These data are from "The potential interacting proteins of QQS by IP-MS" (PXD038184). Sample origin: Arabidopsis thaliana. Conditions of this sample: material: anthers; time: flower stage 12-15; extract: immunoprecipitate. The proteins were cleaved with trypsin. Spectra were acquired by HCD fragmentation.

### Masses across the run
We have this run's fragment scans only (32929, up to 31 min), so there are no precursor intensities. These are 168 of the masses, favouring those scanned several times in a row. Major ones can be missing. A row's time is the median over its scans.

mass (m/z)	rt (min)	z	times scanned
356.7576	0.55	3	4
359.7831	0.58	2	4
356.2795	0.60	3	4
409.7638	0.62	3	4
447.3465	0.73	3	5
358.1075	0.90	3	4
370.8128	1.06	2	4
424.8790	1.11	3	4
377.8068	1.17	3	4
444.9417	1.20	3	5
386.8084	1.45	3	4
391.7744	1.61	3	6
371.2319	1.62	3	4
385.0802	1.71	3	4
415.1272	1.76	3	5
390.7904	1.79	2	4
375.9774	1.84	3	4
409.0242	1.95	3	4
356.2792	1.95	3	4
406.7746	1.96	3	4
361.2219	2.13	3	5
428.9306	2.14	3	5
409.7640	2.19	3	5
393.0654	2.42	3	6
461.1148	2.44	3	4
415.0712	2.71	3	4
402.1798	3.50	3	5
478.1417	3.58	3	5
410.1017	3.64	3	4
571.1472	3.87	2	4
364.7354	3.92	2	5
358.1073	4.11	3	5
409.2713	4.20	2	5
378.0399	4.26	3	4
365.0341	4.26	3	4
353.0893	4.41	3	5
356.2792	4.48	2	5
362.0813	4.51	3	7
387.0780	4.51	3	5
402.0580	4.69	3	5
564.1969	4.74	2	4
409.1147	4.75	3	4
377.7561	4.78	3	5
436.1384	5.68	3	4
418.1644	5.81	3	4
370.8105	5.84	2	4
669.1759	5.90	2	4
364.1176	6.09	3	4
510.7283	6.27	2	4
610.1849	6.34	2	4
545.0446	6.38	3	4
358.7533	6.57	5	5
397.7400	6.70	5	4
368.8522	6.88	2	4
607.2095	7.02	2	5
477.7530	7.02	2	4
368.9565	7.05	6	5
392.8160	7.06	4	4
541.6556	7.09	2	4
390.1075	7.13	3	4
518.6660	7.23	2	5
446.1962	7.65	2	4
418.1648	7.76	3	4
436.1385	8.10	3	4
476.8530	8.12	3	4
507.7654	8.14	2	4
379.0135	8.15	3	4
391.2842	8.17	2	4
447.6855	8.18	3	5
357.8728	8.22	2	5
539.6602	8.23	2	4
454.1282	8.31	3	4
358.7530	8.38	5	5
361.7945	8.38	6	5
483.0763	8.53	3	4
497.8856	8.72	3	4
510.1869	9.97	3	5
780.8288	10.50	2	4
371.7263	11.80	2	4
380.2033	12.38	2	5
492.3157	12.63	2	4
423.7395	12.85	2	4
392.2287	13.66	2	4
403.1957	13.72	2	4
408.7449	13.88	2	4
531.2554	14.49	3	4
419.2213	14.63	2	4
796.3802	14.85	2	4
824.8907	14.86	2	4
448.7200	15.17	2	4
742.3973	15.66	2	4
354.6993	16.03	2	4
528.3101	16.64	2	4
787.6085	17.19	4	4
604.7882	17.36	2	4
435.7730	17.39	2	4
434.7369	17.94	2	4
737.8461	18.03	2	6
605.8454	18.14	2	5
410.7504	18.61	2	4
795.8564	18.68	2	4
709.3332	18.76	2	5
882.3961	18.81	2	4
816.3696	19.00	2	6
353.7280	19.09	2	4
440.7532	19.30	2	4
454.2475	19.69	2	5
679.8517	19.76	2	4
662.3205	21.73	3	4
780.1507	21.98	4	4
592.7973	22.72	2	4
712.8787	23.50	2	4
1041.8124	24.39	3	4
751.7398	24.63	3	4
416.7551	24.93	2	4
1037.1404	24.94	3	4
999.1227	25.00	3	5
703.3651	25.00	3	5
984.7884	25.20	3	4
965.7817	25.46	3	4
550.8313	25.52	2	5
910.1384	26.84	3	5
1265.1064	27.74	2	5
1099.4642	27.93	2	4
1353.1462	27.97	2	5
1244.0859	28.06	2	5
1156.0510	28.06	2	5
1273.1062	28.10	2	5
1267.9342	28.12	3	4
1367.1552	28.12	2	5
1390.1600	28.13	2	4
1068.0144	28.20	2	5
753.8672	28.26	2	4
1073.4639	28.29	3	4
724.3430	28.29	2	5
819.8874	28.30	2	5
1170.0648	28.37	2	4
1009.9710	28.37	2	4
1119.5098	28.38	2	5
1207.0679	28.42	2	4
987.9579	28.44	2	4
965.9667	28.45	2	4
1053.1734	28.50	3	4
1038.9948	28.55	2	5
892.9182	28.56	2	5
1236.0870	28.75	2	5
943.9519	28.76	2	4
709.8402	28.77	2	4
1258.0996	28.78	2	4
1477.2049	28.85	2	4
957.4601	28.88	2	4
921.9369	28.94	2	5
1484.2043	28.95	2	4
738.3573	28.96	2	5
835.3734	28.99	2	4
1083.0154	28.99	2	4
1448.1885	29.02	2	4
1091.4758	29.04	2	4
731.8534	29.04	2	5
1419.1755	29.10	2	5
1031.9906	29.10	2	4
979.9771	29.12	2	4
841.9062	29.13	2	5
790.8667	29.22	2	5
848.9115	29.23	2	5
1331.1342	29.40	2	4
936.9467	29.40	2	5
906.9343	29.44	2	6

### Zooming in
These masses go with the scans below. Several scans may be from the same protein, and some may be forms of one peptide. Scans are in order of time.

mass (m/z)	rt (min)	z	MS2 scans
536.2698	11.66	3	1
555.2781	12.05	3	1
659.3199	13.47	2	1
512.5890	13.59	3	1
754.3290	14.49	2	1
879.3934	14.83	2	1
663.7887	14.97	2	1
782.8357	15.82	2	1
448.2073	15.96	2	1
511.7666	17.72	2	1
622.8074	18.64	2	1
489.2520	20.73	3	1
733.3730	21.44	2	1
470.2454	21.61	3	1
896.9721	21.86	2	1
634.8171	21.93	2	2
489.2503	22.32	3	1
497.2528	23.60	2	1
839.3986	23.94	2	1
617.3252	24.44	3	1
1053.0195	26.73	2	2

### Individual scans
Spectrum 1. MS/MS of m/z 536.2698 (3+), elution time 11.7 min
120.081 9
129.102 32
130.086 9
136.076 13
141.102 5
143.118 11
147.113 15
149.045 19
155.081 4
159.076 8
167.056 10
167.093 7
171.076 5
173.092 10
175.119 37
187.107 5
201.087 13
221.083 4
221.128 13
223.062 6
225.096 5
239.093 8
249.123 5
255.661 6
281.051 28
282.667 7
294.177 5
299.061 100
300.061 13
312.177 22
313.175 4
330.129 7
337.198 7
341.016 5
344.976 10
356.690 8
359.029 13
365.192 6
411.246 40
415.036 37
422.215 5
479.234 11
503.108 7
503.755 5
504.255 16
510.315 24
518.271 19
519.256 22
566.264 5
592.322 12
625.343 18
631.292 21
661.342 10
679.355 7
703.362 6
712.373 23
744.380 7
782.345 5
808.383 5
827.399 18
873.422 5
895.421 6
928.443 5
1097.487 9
Interpreted peaks: y(1) +R at 175.119, y(2) +H at 312.177, y(3) +V at 411.246, y(4) +V at 510.315, y(4) 2+ at 255.661, y(5) +D at 625.343, y(5) 2+ at 313.175, y(6) +S at 712.373, y(6) 2+ at 356.690, y(7) +D at 827.399, y(8) +T at 928.443, b(4) at 365.192, b(5) +G at 422.215, b(6) +G at 479.234, b(7) +L at 592.322, b(8) +S at 679.355, b(10) +TD at 895.421, b(12) +SD at 1097.487, b(8)-H2O at 661.342, a(2) at 143.118, a(4) at 337.198
Peptide call: IGGHGGLSTDSDVVHR
Confidence: 0.99
Alternative assignments: n/a
Protein: Endoplasmin homolog (HSP90-7, Q9STX5)

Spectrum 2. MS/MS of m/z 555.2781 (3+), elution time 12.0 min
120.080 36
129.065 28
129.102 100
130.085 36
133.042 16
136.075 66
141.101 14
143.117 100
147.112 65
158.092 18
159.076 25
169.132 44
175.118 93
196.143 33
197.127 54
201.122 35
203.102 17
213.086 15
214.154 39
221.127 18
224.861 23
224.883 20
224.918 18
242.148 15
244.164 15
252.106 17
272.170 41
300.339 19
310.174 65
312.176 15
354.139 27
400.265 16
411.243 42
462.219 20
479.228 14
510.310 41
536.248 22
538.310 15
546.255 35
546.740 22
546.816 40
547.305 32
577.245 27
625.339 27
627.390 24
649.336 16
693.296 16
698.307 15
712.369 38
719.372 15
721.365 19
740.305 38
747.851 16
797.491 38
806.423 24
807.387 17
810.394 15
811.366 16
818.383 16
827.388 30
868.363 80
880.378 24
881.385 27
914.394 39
Interpreted peaks: y(1) +R at 175.118, y(2) +H at 312.176, y(3) +V at 411.243, y(4) +V at 510.310, y(5) +D at 625.339, y(6) +S at 712.369, y(7) +D at 827.388, b(5) at 479.228, b(6) +G at 536.248, b(7) +L at 649.336, y(1)-NH3 at 158.092, a(2) at 143.117
Peptide call: IGGH[+57.0215]GGLSTDSDVVHR
Confidence: 0.35
Alternative assignments: [+57.0215]-IGGHGGLSTDSDVVHR (prob. 0.35)
Localization is not certain.
Protein: Endoplasmin homolog (HSP90-7, Q9STX5), if the peptide is right

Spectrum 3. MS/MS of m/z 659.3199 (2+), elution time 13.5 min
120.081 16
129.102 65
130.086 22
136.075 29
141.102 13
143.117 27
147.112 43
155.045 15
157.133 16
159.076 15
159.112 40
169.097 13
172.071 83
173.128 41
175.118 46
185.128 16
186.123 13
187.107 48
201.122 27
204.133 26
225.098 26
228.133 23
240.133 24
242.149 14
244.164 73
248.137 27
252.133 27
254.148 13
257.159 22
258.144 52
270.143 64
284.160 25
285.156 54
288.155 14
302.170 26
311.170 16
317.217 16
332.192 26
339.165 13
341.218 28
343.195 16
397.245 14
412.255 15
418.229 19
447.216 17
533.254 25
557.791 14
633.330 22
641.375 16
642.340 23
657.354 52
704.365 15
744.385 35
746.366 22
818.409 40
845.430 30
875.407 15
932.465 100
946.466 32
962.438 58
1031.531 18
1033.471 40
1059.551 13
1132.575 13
Interpreted peaks: y(1) +K at 147.112, y(3) +D[+57.0215]V at 418.229, y(4) +D at 533.254, y(6) +NV at 746.366, y(7) +E at 875.407, y(8) +S at 962.438, y(9) +A at 1033.471, b(2) +GN at 172.071, b(3) +L at 285.156, y(1)-H2O at 129.102, y(1)-NH3 at 130.086, b(2)-NH3 at 155.045, b(4)-NH3 at 339.165, a(3) at 257.159
Peptide call: GNLASENVDD[+57.0215]VK
Confidence: 0.65
Alternative assignments: GNLASENVD[+57.0215]DVK (prob. 0.05)
Localization is not certain.
Protein: Endoplasmin homolog (HSP90-7, Q9STX5), if the peptide is right

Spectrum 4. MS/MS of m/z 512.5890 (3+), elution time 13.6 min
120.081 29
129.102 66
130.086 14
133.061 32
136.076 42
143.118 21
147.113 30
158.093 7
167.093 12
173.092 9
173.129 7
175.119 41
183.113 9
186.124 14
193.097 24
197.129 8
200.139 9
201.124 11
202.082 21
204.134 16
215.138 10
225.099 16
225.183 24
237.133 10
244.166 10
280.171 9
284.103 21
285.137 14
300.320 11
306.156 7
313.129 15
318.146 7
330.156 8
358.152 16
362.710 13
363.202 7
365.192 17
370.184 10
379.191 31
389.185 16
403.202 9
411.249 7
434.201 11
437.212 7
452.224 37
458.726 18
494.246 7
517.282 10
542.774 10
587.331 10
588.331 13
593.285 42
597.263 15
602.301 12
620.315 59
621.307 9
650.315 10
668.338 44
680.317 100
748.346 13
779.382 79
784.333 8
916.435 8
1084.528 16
Interpreted peaks: y(1) +R at 175.119, y(4) +PC[+71.0371]F at 593.285, y(5) +S at 680.317, y(6) +V at 779.382, y(7) +H at 916.435, y(7) 2+ at 458.726, y(8) 2+ +A at 494.246, y(9) +P at 1084.528, y(9) 2+ at 542.774, b(2) +HS at 225.099, b(4) +NI at 452.224, b(6) +PA at 620.315, b(7) 2+ +H at 379.191, y(1)-NH3 at 158.093, b(6)-H2O at 602.301, b(7)-H2O 2+ at 370.184, internal SN at 202.082, internal HV at 237.133, internal PAH at 306.156, imm. F at 120.081
Peptide call: HSNIPAHVSPC[+71.0371]FR
Confidence: 0.70
Alternative assignments: n/a
Protein: Small ribosomal subunit protein uS17z (RPS11A, P16181) (or a close relative), if the peptide is right

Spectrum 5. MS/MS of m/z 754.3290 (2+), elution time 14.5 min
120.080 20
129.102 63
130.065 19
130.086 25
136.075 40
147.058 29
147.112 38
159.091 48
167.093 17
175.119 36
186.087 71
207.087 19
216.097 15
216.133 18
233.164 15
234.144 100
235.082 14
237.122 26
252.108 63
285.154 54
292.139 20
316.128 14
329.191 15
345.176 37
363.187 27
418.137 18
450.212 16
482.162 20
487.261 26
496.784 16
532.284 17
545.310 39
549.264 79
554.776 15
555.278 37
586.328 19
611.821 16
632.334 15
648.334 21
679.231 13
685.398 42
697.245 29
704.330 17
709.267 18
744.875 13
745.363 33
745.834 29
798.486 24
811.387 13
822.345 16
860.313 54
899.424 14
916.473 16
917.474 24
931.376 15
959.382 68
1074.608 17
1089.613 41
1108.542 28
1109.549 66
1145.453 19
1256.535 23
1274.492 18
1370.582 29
Interpreted peaks: y(1) +K at 147.112, y(2) +S at 234.144, y(3) +E at 363.187, y(4) +W at 549.264, y(5) +V at 648.334, y(6) +Y at 811.387, y(10) at 1256.535, y(11) +N at 1370.582, b(2) +HN at 252.108, b(4) +DD at 482.162, b(6) +SQ at 697.245, b(7) +Y at 860.313, b(8) +V at 959.382, b(9) +W at 1145.453, b(10) +E at 1274.492, y(1)-H2O at 129.102, y(1)-NH3 at 130.086, y(2)-H2O at 216.133, y(3)-H2O at 345.176, b(2)-NH3 at 235.082, internal SQ at 216.097, internal WE at 316.128, imm. Y at 136.075, imm. W at 159.091
Peptide call: HNDDSQYVWESK
Confidence: 0.99
Alternative assignments: n/a
Protein: Endoplasmin homolog (HSP90-7, Q9STX5)

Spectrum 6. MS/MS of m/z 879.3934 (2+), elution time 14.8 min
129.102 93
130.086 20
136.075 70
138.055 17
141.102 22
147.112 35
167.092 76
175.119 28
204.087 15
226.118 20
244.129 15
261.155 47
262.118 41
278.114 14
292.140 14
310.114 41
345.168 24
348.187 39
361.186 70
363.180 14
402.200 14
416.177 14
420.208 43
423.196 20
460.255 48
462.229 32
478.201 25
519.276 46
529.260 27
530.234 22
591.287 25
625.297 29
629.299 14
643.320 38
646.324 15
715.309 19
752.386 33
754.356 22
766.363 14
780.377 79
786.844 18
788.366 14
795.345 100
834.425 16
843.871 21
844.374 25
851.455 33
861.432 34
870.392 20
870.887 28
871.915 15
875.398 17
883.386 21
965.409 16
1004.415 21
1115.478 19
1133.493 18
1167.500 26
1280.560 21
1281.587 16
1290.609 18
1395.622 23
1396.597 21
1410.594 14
Interpreted peaks: y(1) +K at 147.112, y(2) +N at 261.155, y(3) +S at 348.187, y(4) +N at 462.229, y(5) +Y at 625.297, y(6) +Y at 788.366, y(7) +S at 875.398, y(8) +E at 1004.415, y(9) +Y at 1167.500, y(10) +L at 1280.560, y(11) +D at 1395.622, y(12) 2+ +H[+57.0215] at 795.345, y(13) 2+ +P at 843.871, b(3) +APH[+57.0215] at 363.180, b(4) +D at 478.201, b(5) +L at 591.287, b(6) +Y at 754.356, b(7) +E at 883.386, b(9) +SY at 1133.493, b(11) +YN at 1410.594, y(1)-H2O at 129.102, y(1)-NH3 at 130.086, y(2)-NH3 at 244.129, y(12)-NH3 2+ at 786.844, b(3)-H2O at 345.168, b(9)-H2O at 1115.478, a(2) at 141.102, precursor-H2O 2+ at 870.392, precursor-NH3 2+ at 870.887, internal YN at 278.114, internal PH[+57.0215] at 292.140, internal H[+57.0215]D at 310.114, internal H[+57.0215]DL at 423.196, imm. Y at 136.075, y(13) 2+ M+1 at 844.374
Peptide call: APH[+57.0215]DLYESYYNSNK
Confidence: 0.75
Alternative assignments: n/a
Protein: Endoplasmin homolog (HSP90-7, Q9STX5), if the peptide is right

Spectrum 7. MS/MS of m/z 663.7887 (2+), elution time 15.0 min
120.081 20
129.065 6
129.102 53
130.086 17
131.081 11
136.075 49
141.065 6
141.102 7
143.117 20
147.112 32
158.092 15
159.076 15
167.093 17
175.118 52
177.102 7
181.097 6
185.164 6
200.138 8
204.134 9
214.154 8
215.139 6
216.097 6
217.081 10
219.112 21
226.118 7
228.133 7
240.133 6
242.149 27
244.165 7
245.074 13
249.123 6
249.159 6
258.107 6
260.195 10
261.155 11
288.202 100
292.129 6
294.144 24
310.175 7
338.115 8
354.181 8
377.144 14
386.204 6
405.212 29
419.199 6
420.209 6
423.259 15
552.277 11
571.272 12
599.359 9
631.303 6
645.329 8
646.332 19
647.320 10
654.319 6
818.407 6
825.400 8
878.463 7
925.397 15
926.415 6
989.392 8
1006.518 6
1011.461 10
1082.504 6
Interpreted peaks: y(1) +K at 147.112, y(3) +E[+57.0215]S at 420.209, y(6) +YLE at 825.400, y(8) +GE at 1011.461, y(9) +A at 1082.504, b(2) +DE at 245.074, y(1)-H2O at 129.102, y(1)-NH3 at 130.086, a(2) at 217.081, imm. Y at 136.075
Peptide call: DEAGEYLEE[+57.0215]SK
Confidence: 0.70
Alternative assignments: n/a
Protein: Endoplasmin homolog (HSP90-7, Q9STX5), if the peptide is right

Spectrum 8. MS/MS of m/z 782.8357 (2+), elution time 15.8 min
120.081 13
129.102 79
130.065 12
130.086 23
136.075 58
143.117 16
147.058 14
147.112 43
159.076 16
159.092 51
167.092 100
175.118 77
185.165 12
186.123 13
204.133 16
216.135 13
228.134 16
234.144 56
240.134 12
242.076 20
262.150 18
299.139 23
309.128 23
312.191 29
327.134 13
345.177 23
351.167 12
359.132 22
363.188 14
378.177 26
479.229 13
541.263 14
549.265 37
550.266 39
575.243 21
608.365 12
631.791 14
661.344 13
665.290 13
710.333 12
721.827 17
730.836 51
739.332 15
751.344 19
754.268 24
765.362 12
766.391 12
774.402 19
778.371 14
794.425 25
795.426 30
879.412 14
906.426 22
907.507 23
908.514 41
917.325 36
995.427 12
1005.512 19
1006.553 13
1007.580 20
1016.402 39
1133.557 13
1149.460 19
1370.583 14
Against scan 5, the neutral mass is about 57.01 Da heavier. Shared peaks include that scan's y(1), y(2), y(3), y(4) and y(11). Moved by the same mass: scan 5's b(2) to 309.128, b(6) to 754.268, b(7) to 917.325, b(8) to 1016.402.
Interpreted peaks: y(1) +K at 147.112, y(2) +S at 234.144, y(3) +E at 363.188, y(4) +W at 549.265, y(11) at 1370.583, b(2) +[+57.0215]-HN at 309.128, b(6) at 754.268, b(7) +Y at 917.325, b(8) +V at 1016.402, y(1)-H2O at 129.102, y(1)-NH3 at 130.086, y(2)-H2O at 216.135, y(3)-H2O at 345.177, a(1) at 167.092, imm. Y at 136.075, imm. W at 159.092
Peptide call: [+57.0215]-HNDDSQYVWESK
Confidence: 0.55
Alternative assignments: H[+57.0215]NDDSQYVWESK (prob. 0.35)
Localization is not certain.
Protein: Endoplasmin homolog (HSP90-7, Q9STX5)

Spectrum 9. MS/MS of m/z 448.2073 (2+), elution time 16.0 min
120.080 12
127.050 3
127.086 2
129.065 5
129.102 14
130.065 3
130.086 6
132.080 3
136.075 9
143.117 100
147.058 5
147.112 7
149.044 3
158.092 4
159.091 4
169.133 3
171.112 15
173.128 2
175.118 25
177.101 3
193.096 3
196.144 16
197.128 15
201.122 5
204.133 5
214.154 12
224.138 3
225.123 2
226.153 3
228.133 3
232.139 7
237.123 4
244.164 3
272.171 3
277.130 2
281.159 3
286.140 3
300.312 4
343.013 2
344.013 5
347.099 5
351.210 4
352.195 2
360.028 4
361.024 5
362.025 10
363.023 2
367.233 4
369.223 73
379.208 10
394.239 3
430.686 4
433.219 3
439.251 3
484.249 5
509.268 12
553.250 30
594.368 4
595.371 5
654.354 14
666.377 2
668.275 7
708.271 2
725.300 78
Interpreted peaks: y(1) +R at 175.118, y(2) +G at 232.139, y(3) +F at 379.208, y(4) +C[+71.0371] at 553.250, y(4) 2+ at 277.130, y(5) +D at 668.275, y(6) +G at 725.300, b(2) +GI at 171.112, b(3) +G at 228.133, y(1)-NH3 at 158.092, y(6)-NH3 at 708.271, a(2) at 143.117, internal IGD at 286.140, internal GDC[+71.0371] at 347.099, imm. F at 120.080
Peptide call: GIGDC[+71.0371]FGR
Confidence: 0.90
Alternative assignments: n/a
Protein: ADP,ATP carrier protein 1, mitochondrial (AAC1, P31167)

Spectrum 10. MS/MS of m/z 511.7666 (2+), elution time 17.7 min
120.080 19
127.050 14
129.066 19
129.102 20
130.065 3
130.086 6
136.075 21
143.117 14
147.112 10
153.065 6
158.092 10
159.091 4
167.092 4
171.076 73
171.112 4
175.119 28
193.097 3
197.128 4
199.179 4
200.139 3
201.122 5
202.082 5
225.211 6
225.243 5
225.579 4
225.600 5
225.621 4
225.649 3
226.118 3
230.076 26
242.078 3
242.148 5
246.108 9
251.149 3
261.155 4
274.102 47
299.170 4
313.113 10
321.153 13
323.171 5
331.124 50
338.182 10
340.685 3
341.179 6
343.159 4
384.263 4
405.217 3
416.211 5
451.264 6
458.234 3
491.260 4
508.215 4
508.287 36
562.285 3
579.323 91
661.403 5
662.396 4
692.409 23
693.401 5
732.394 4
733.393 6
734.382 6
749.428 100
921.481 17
Interpreted peaks: y(1) +R at 175.119, y(2) +Y at 338.182, y(3) +L at 451.264, y(4) +G at 508.287, y(5) +A at 579.323, y(6) +I at 692.409, y(7) +G at 749.428, y(8) +D[+57.0215] at 921.481, b(2) +TD[+57.0215] at 274.102, b(3) +G at 331.124, y(1)-NH3 at 158.092, y(2)-NH3 at 321.153, y(4)-NH3 at 491.260, b(3)-H2O at 313.113, a(2) at 246.108, internal AG at 129.066, internal GI-CO at 143.117, internal GI at 171.112, internal D[+57.0215]G-CO at 202.082, internal D[+57.0215]G at 230.076, internal GIA at 242.148, internal GIAG at 299.170, internal D[+57.0215]GI at 343.159, imm. Y at 136.075
Peptide call: TD[+57.0215]GIAGLYR
Confidence: 0.85
Alternative assignments: n/a
Protein: ADP,ATP carrier protein 1, mitochondrial (AAC1, P31167)

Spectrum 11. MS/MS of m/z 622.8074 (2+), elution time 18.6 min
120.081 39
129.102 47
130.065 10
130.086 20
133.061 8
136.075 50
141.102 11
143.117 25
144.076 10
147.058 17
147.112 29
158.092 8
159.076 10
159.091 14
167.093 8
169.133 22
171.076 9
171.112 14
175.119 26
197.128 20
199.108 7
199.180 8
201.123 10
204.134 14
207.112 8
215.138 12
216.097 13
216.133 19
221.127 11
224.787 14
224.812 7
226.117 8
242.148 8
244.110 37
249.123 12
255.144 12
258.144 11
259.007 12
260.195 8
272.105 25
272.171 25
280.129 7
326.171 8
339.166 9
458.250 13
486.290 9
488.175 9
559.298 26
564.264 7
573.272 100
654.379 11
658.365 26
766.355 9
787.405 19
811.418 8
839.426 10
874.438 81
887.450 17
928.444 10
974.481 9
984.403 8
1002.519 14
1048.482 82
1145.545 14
Interpreted peaks: y(1) +R at 175.119, y(2) +P at 272.171, y(3) +W at 458.250, y(4) +T at 559.298, y(5) +V at 658.365, y(6) +E at 787.405, y(7) +S at 874.438, y(8) +C[+71.0371] at 1048.482, y(9) +P at 1145.545, y(9) 2+ at 573.272, b(2) +VP at 197.128, y(1)-NH3 at 158.092, y(2)-NH3 at 255.144, y(9)-H2O 2+ at 564.264, a(2) at 169.133, internal VT at 201.123, internal PC[+71.0371]-CO at 244.110, internal PC[+71.0371] at 272.105, imm. W at 159.091
Peptide call: VPC[+71.0371]SEVTWPR
Confidence: 0.90
Alternative assignments: n/a
Protein: 1-deoxy-D-xylulose 5-phosphate reductoisomerase, chloroplastic (DXR, Q9XFS9)

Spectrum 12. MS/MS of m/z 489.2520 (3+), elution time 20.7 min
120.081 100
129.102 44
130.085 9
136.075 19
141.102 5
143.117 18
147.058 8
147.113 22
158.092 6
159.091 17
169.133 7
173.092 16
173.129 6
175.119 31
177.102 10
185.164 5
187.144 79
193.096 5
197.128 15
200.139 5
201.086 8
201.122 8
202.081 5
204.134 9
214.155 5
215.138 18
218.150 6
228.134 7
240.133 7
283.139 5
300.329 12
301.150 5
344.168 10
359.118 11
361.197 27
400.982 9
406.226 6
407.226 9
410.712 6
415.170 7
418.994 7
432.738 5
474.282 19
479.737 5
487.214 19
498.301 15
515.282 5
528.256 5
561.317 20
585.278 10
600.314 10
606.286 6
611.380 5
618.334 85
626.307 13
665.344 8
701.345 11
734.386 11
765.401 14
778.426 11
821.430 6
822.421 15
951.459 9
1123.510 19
Interpreted peaks: y(1) +R at 175.119, y(2) +W at 361.197, y(3) +L at 474.282, y(4) +S at 561.317, y(5) +G at 618.334, y(6) +F at 765.401, y(7) +G at 822.421, y(8) +E at 951.459, y(9) +D[+57.0215] at 1123.510, y(10) 2+ +K at 626.307, b(2) +TI at 215.138, b(4) +KD[+57.0215] at 515.282, b(6) +EG at 701.345, y(1)-NH3 at 158.092, y(2)-NH3 at 344.168, y(5)-H2O at 600.314, b(2)-H2O at 197.128, a(2) at 187.144, internal SL-CO at 173.129, internal SL at 201.122, internal KD[+57.0215] at 301.150, internal D[+57.0215]EG at 359.118, internal KD[+57.0215]EG at 487.214, imm. F at 120.081, imm. W at 159.091
Peptide call: TIKD[+57.0215]EGFGSLWR
Confidence: 0.70
Alternative assignments: n/a
Protein: ADP,ATP carrier protein 1, mitochondrial (AAC1, P31167), if the peptide is right

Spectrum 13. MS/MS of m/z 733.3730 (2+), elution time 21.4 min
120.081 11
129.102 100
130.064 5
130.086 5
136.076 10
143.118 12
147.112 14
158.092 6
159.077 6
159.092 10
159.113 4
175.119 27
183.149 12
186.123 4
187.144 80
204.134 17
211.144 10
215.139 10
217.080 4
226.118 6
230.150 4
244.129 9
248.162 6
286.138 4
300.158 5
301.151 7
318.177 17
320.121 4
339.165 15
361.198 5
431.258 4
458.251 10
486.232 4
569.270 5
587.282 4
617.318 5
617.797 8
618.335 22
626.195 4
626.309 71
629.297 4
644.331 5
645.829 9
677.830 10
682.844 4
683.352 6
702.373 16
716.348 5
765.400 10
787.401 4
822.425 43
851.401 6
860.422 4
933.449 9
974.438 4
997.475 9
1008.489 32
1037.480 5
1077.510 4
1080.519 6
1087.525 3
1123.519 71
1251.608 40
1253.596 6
Interpreted peaks: y(1) +R at 175.119, y(2) +W at 361.198, y(5) +GSL at 618.335, y(6) +F at 765.400, y(7) +G at 822.425, y(8) +E[+57.0215] at 1008.489, y(9) +D at 1123.519, y(10) +K at 1251.608, y(10) 2+ at 626.309, y(11) 2+ +I at 682.844, b(2) +TI at 215.139, y(1)-NH3 at 158.092, y(10)-NH3 2+ at 617.797, a(2) at 187.144, internal KD at 244.129, imm. F at 120.081, imm. W at 159.092, y(11) 2+ M+1 at 683.352
Peptide call: TIKDE[+57.0215]GFGSLWR
Confidence: 0.75
Alternative assignments: n/a
Protein: ADP,ATP carrier protein 1, mitochondrial (AAC1, P31167), if the peptide is right

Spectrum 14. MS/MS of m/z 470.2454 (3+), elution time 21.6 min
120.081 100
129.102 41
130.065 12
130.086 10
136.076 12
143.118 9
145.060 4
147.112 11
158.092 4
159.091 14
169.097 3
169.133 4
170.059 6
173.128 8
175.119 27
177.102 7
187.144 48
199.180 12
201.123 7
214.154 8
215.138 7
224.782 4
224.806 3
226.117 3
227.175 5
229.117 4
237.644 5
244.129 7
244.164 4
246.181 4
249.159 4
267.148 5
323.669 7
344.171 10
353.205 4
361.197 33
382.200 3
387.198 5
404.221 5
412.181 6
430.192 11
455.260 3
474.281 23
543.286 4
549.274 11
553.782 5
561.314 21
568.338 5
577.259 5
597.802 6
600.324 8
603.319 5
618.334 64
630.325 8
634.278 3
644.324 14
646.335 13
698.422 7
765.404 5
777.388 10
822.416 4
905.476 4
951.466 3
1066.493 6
Interpreted peaks: y(1) +R at 175.119, y(2) +W at 361.197, y(3) +L at 474.281, y(3) 2+ at 237.644, y(4) +S at 561.314, y(5) +G at 618.334, y(6) +F at 765.404, y(8) +EG at 951.466, y(9) +D at 1066.493, y(10) 2+ +K at 597.802, b(2) +TI at 215.138, b(6) at 644.324, y(1)-NH3 at 158.092, y(2)-NH3 at 344.171, y(5)-H2O at 600.324, b(7)-H2O 2+ at 387.198, a(2) at 187.144, internal GS at 145.060, internal SL-CO at 173.128, internal SL at 201.123, internal KD at 244.129, internal KDEG at 430.192, imm. F at 120.081, imm. W at 159.091
Peptide call: TIKDEGFGSLWR
Confidence: 0.99
Alternative assignments: n/a
Protein: ADP,ATP carrier protein 1, mitochondrial (AAC1, P31167)

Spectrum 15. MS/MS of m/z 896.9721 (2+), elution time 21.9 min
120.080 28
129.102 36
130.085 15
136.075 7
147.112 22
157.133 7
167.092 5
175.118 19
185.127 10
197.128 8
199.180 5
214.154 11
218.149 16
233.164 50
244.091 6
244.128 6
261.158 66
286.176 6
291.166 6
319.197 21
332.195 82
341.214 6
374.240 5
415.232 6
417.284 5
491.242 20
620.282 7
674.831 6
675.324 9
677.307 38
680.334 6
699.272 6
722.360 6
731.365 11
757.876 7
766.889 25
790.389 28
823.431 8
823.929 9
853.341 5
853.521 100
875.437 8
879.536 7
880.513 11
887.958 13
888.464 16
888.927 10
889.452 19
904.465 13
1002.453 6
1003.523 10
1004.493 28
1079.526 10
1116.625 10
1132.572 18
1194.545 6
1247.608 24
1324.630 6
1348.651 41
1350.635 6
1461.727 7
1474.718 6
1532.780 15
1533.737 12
Interpreted peaks: y(1) +K at 147.112, y(2) +A at 218.149, y(3) +T at 319.197, y(5) +GD at 491.242, y(6) +E at 620.282, y(7) +G at 677.307, y(8) +L at 790.389, y(9) +V at 889.452, y(10) +D at 1004.493, y(11) +K at 1132.572, y(12) +D at 1247.608, y(13) +T at 1348.651, y(13) 2+ at 674.831, y(14) +L at 1461.727, y(14) 2+ at 731.365, y(15) +A at 1532.780, y(15) 2+ at 766.889, y(16) 2+ +L at 823.431, b(2) +FL at 261.158, b(3) +A at 332.195, b(8) at 904.465, b(9) +V at 1003.523, b(10) +L at 1116.625, b(14) at 1474.718, y(1)-H2O at 129.102, y(1)-NH3 at 130.085, y(14)-H2O 2+ at 722.360, y(15)-H2O 2+ at 757.876, a(2) at 233.164, precursor-H2O 2+ at 887.958, precursor-NH3 2+ at 888.464, internal LA-CO at 157.133, internal LA at 185.127, internal GEG at 244.091, internal DK at 244.128, internal ALT at 286.176, imm. F at 120.080, y(16) 2+ M+1 at 823.929
Peptide call: FLALTDKDVLGEGDTAK
Confidence: 0.99
Alternative assignments: n/a
Protein: Endoplasmin homolog (HSP90-7, Q9STX5)

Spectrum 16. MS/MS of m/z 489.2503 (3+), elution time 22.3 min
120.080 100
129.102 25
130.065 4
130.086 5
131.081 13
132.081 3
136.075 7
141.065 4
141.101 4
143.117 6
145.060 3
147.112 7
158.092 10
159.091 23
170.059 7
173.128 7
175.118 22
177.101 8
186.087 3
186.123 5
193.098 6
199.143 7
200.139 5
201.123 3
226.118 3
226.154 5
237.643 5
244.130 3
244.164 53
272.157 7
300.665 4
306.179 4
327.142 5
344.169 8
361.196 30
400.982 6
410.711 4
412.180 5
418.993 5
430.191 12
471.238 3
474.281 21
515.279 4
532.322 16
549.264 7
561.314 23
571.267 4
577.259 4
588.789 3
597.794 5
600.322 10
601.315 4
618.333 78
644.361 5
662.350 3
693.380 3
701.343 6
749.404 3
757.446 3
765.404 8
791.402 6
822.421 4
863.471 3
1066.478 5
Compared with scan 14, the neutral mass is about 57.01 Da heavier. The peaks in common include that scan's y(2), y(3), y(3) 2+, y(4), y(5), y(6), y(9) and y(10) 2+. Moved by the same mass: scan 14's b(2) to 272.157, b(6) to 701.343.
Interpreted peaks: y(1) +R at 175.118, y(2) +W at 361.196, y(3) +L at 474.281, y(3) 2+ at 237.643, y(4) +S at 561.314, y(5) +G at 618.333, y(6) +F at 765.404, y(7) +G at 822.421, y(9) +DE at 1066.478, y(10) 2+ +K at 597.794, b(2) +[+57.0215]-TI at 272.157, b(4) +KD at 515.279, b(6) +EG at 701.343, y(1)-NH3 at 158.092, y(2)-NH3 at 344.169, y(5)-H2O at 600.322, y(5)-H2O 2+ at 300.665, y(10)-H2O 2+ at 588.789, a(1) at 131.081, a(2) at 244.164, internal GS at 145.060, internal SL-CO at 173.128, internal SL at 201.123, internal KD at 244.130, internal KDEG at 430.191, imm. F at 120.080, imm. W at 159.091
Peptide call: [+57.0215]-TIKDEGFGSLWR
Confidence: 0.70
Alternative assignments: n/a
Protein: ADP,ATP carrier protein 1, mitochondrial (AAC1, P31167), if the peptide is right

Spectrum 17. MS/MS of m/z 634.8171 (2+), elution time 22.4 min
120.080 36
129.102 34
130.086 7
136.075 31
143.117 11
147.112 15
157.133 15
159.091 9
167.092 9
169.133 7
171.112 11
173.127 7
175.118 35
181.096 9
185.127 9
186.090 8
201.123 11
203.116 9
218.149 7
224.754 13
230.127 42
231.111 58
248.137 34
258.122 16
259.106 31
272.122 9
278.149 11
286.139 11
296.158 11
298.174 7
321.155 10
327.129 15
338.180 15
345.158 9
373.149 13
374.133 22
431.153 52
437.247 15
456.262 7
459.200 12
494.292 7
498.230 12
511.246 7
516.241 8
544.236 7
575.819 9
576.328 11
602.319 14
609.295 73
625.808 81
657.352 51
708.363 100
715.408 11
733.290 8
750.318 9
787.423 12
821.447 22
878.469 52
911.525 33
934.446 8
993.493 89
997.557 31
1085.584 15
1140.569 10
Interpreted peaks: y(1) +R at 175.118, y(2) +Y at 338.180, y(3) +V at 437.247, y(4) +D[+57.0215] at 609.295, y(5) +V at 708.363, y(6) +L at 821.447, y(7) +G at 878.469, y(8) +D at 993.493, y(9) +F at 1140.569, y(2)-NH3 at 321.155, b(2)-H2O at 258.122, b(2)-NH3 at 259.106, b(3)-H2O at 373.149, b(3)-NH3 at 374.133, b(4)-NH3 at 431.153, b(5)-NH3 at 544.236, a(2) at 248.137, precursor-H2O 2+ at 625.808, internal GL-CO at 143.117, internal GL at 171.112, internal VD[+57.0215] at 272.122, internal DGL at 286.139, imm. F at 120.080, imm. Y at 136.075
Peptide call: QFDGLVD[+57.0215]VYR
Confidence: 0.90
Alternative assignments: n/a
Protein: ADP,ATP carrier protein 1, mitochondrial (AAC1, P31167)

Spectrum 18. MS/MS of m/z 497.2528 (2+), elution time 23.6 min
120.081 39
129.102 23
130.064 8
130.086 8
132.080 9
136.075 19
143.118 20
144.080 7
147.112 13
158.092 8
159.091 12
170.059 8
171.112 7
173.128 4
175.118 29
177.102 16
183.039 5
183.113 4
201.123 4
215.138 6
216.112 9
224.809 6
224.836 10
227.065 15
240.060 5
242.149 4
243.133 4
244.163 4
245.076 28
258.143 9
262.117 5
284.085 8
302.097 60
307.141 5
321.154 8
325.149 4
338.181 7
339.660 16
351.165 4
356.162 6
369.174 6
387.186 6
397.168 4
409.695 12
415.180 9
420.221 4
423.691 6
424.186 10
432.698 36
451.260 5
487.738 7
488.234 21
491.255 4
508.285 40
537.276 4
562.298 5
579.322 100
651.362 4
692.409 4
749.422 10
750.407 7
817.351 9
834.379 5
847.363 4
Against scan 10, the neutral mass is about 29.03 Da lighter. Shared peaks include that scan's y(1), y(2), y(3), y(4), y(5), y(6) and y(7). Moved by the same mass: scan 10's b(2) to 245.076, b(3) to 302.097.
Interpreted peaks: y(1) +R at 175.118, y(2) +Y at 338.181, y(3) +L at 451.260, y(4) +G at 508.285, y(5) +A at 579.322, y(6) +I at 692.409, y(7) +G at 749.422, b(2) +[+27.9949]-TD at 245.076, b(3) +G at 302.097, b(4) +I at 415.180, y(1)-NH3 at 158.092, y(2)-NH3 at 321.154, y(4)-NH3 at 491.255, y(5)-NH3 at 562.298, b(2)-H2O at 227.065, b(3)-H2O at 284.085, b(4)-H2O at 397.168, a(4) at 387.186, internal GI-CO at 143.118, internal GI at 171.112, internal GIA at 242.149, imm. Y at 136.075
Peptide call: [+27.9949]-TDGIAGLYR
Confidence: 0.90
Alternative assignments: n/a
Protein: ADP,ATP carrier protein 1, mitochondrial (AAC1, P31167)

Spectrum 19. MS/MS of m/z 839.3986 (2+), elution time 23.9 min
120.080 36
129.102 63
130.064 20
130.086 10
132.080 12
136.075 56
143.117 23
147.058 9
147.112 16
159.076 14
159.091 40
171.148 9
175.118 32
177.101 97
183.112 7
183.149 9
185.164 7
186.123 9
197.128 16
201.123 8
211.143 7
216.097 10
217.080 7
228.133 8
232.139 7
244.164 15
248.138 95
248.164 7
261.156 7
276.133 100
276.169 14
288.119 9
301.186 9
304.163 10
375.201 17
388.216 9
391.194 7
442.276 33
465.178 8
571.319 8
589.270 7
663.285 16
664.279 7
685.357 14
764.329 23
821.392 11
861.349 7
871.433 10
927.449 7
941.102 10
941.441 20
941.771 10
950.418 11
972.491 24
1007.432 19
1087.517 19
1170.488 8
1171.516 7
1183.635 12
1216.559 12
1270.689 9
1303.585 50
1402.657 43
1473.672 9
Interpreted peaks: y(1) +R at 175.118, y(2) +G at 232.139, y(4) +PL at 442.276, y(5) +E at 571.319, y(6) +N at 685.357, y(7) +W at 871.433, y(8) +T at 972.491, y(9) +D at 1087.517, y(10) +E at 1216.559, y(11) +S at 1303.585, y(12) +V at 1402.657, b(2) +[+57.0215]-FA at 276.133, b(3) +V at 375.201, a(1) at 177.101, a(2) at 248.138, internal PL-CO at 183.149, internal PL at 211.143, internal SE at 217.080, imm. F at 120.080, imm. W at 159.091
Peptide call: [+57.0215]-FAVSEDTWNEPLGR
Confidence: 0.70
Alternative assignments: n/a
Protein: Endoplasmin homolog (HSP90-7, Q9STX5), if the peptide is right

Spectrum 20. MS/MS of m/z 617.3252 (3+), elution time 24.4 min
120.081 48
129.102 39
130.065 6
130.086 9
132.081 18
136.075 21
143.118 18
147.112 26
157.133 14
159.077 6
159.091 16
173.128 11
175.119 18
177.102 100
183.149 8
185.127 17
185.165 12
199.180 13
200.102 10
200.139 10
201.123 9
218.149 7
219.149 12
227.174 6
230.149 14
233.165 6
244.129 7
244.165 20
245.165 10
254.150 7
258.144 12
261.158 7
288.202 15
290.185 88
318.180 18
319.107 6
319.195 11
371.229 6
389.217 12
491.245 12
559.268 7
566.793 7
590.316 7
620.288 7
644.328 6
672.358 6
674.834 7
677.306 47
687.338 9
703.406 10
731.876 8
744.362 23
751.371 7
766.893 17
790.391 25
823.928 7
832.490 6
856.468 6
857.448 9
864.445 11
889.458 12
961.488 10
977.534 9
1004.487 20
Relative to scan 15, the neutral mass is about 57.02 Da heavier. The peaks in common include scan 15's y(5), y(6), y(7), y(8), y(9), y(10), y(13) 2+ and y(15) 2+. Shifted by that mass: scan 15's b(2) to 318.180, b(3) to 389.217, b(8) to 961.488.
Interpreted peaks: y(1) +K at 147.112, y(2) +A at 218.149, y(3) +T at 319.195, y(5) +GD at 491.245, y(6) +E at 620.288, y(7) +G at 677.306, y(8) +L at 790.391, y(9) +V at 889.458, y(10) +D at 1004.487, y(11) 2+ +K at 566.793, y(13) 2+ +TD at 674.834, y(15) 2+ +AL at 766.893, b(2) +[+57.0215]-FL at 318.180, b(3) +A at 389.217, b(8) at 961.488, y(1)-H2O at 129.102, y(1)-NH3 at 130.086, y(2)-H2O at 200.139, y(2)-NH3 at 201.123, a(1) at 177.102, a(2) at 290.185, internal LA-CO at 157.133, internal LA at 185.127, internal DK at 244.129, imm. F at 120.081
Peptide call: [+57.0215]-FLALTDKDVLGEGDTAK
Confidence: 0.70
Alternative assignments: n/a
Protein: Endoplasmin homolog (HSP90-7, Q9STX5), if the peptide is right

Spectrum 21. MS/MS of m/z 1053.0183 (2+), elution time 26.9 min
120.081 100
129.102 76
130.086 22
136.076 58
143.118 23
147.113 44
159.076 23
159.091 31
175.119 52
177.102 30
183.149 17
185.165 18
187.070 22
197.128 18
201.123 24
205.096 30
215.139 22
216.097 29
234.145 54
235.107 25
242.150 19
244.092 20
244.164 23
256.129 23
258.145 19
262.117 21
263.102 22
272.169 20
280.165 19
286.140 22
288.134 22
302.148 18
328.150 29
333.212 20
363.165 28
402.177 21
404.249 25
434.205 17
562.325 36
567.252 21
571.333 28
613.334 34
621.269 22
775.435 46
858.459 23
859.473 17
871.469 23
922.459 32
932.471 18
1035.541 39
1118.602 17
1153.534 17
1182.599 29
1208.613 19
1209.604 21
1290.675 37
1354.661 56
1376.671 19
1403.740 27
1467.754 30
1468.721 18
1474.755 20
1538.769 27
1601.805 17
Interpreted peaks: y(1) +K at 147.113, y(2) +S at 234.145, y(3) +V at 333.212, y(4) +A at 404.249, y(6) +SA at 562.325, y(9) +GGV at 775.435, y(10) +M[+15.9949] at 922.459, y(11) +L at 1035.541, y(12) +F at 1182.599, y(13) +D[+57.0215] at 1354.661, y(14) +L at 1467.754, y(15) +A at 1538.769, b(2) +GF at 205.096, b(5) +TNF at 567.252, y(1)-H2O at 129.102, y(1)-NH3 at 130.086, y(10)-CH4SO at 858.459, y(14)-CH4SO at 1403.740, b(3)-H2O at 288.134, b(4)-H2O at 402.177, b(6)-NH3 at 621.269, a(2) at 177.102, internal AAV at 242.150, internal VSA at 258.145, internal FTN at 363.165, imm. F at 120.081
Peptide call: GFTNFALD[+57.0215]FLM[+15.9949]GGVSAAVSK
Confidence: 0.90
Alternative assignments: n/a
Protein: ADP,ATP carrier protein 1, mitochondrial (AAC1, P31167)

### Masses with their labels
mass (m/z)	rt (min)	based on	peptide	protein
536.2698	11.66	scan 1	IGGHGGLSTDSDVVHR	HSP90-7
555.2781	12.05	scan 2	IGGH[+57.0215]GGLSTDSDVVHR (only a guess)	HSP90-7, if the peptide is right
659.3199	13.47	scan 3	GNLASENVDD[+57.0215]VK (uncertain)	HSP90-7, if the peptide is right
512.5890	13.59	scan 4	HSNIPAHVSPC[+71.0371]FR (uncertain)	RPS11A (or a close relative), if the peptide is right
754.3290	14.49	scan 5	HNDDSQYVWESK	HSP90-7
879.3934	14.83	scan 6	APH[+57.0215]DLYESYYNSNK (uncertain)	HSP90-7, if the peptide is right
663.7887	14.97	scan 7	DEAGEYLEE[+57.0215]SK (uncertain)	HSP90-7, if the peptide is right
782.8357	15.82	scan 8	[+57.0215]-HNDDSQYVWESK (site uncertain)	HSP90-7
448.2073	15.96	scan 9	GIGDC[+71.0371]FGR	AAC1
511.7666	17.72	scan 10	TD[+57.0215]GIAGLYR	AAC1
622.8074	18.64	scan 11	VPC[+71.0371]SEVTWPR	DXR
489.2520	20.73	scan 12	TIKD[+57.0215]EGFGSLWR (uncertain)	AAC1, if the peptide is right
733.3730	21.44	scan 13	TIKDE[+57.0215]GFGSLWR (uncertain)	AAC1, if the peptide is right
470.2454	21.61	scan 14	TIKDEGFGSLWR	AAC1
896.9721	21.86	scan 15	FLALTDKDVLGEGDTAK	HSP90-7
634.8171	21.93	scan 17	QFDGLVD[+57.0215]VYR	AAC1
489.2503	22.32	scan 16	[+57.0215]-TIKDEGFGSLWR (uncertain)	AAC1, if the peptide is right
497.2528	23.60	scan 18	[+27.9949]-TDGIAGLYR	AAC1
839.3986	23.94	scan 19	[+57.0215]-FAVSEDTWNEPLGR (uncertain)	HSP90-7, if the peptide is right
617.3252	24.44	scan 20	[+57.0215]-FLALTDKDVLGEGDTAK (uncertain)	HSP90-7, if the peptide is right
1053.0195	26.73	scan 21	GFTNFALD[+57.0215]FLM[+15.9949]GGVSAAVSK	AAC1

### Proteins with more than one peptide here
- Scans 1, 5, 8 and 15: 3 peptides of Endoplasmin homolog (HSP90-7, Q9STX5). These scans cover residues 47-62, 120-136 and 215-226 of its 823 residues. Scans 2, 3, 6, 7, 19 and 20 may belong here too.
- Scans 9, 10, 14, 17, 18 and 21: 5 peptides of ADP,ATP carrier protein 1, mitochondrial (AAC1, P31167). These scans cover residues 76-95, 126-145, 228-237 and 242-250 of its 381 residues. Scans 12, 13 and 16 may belong here too.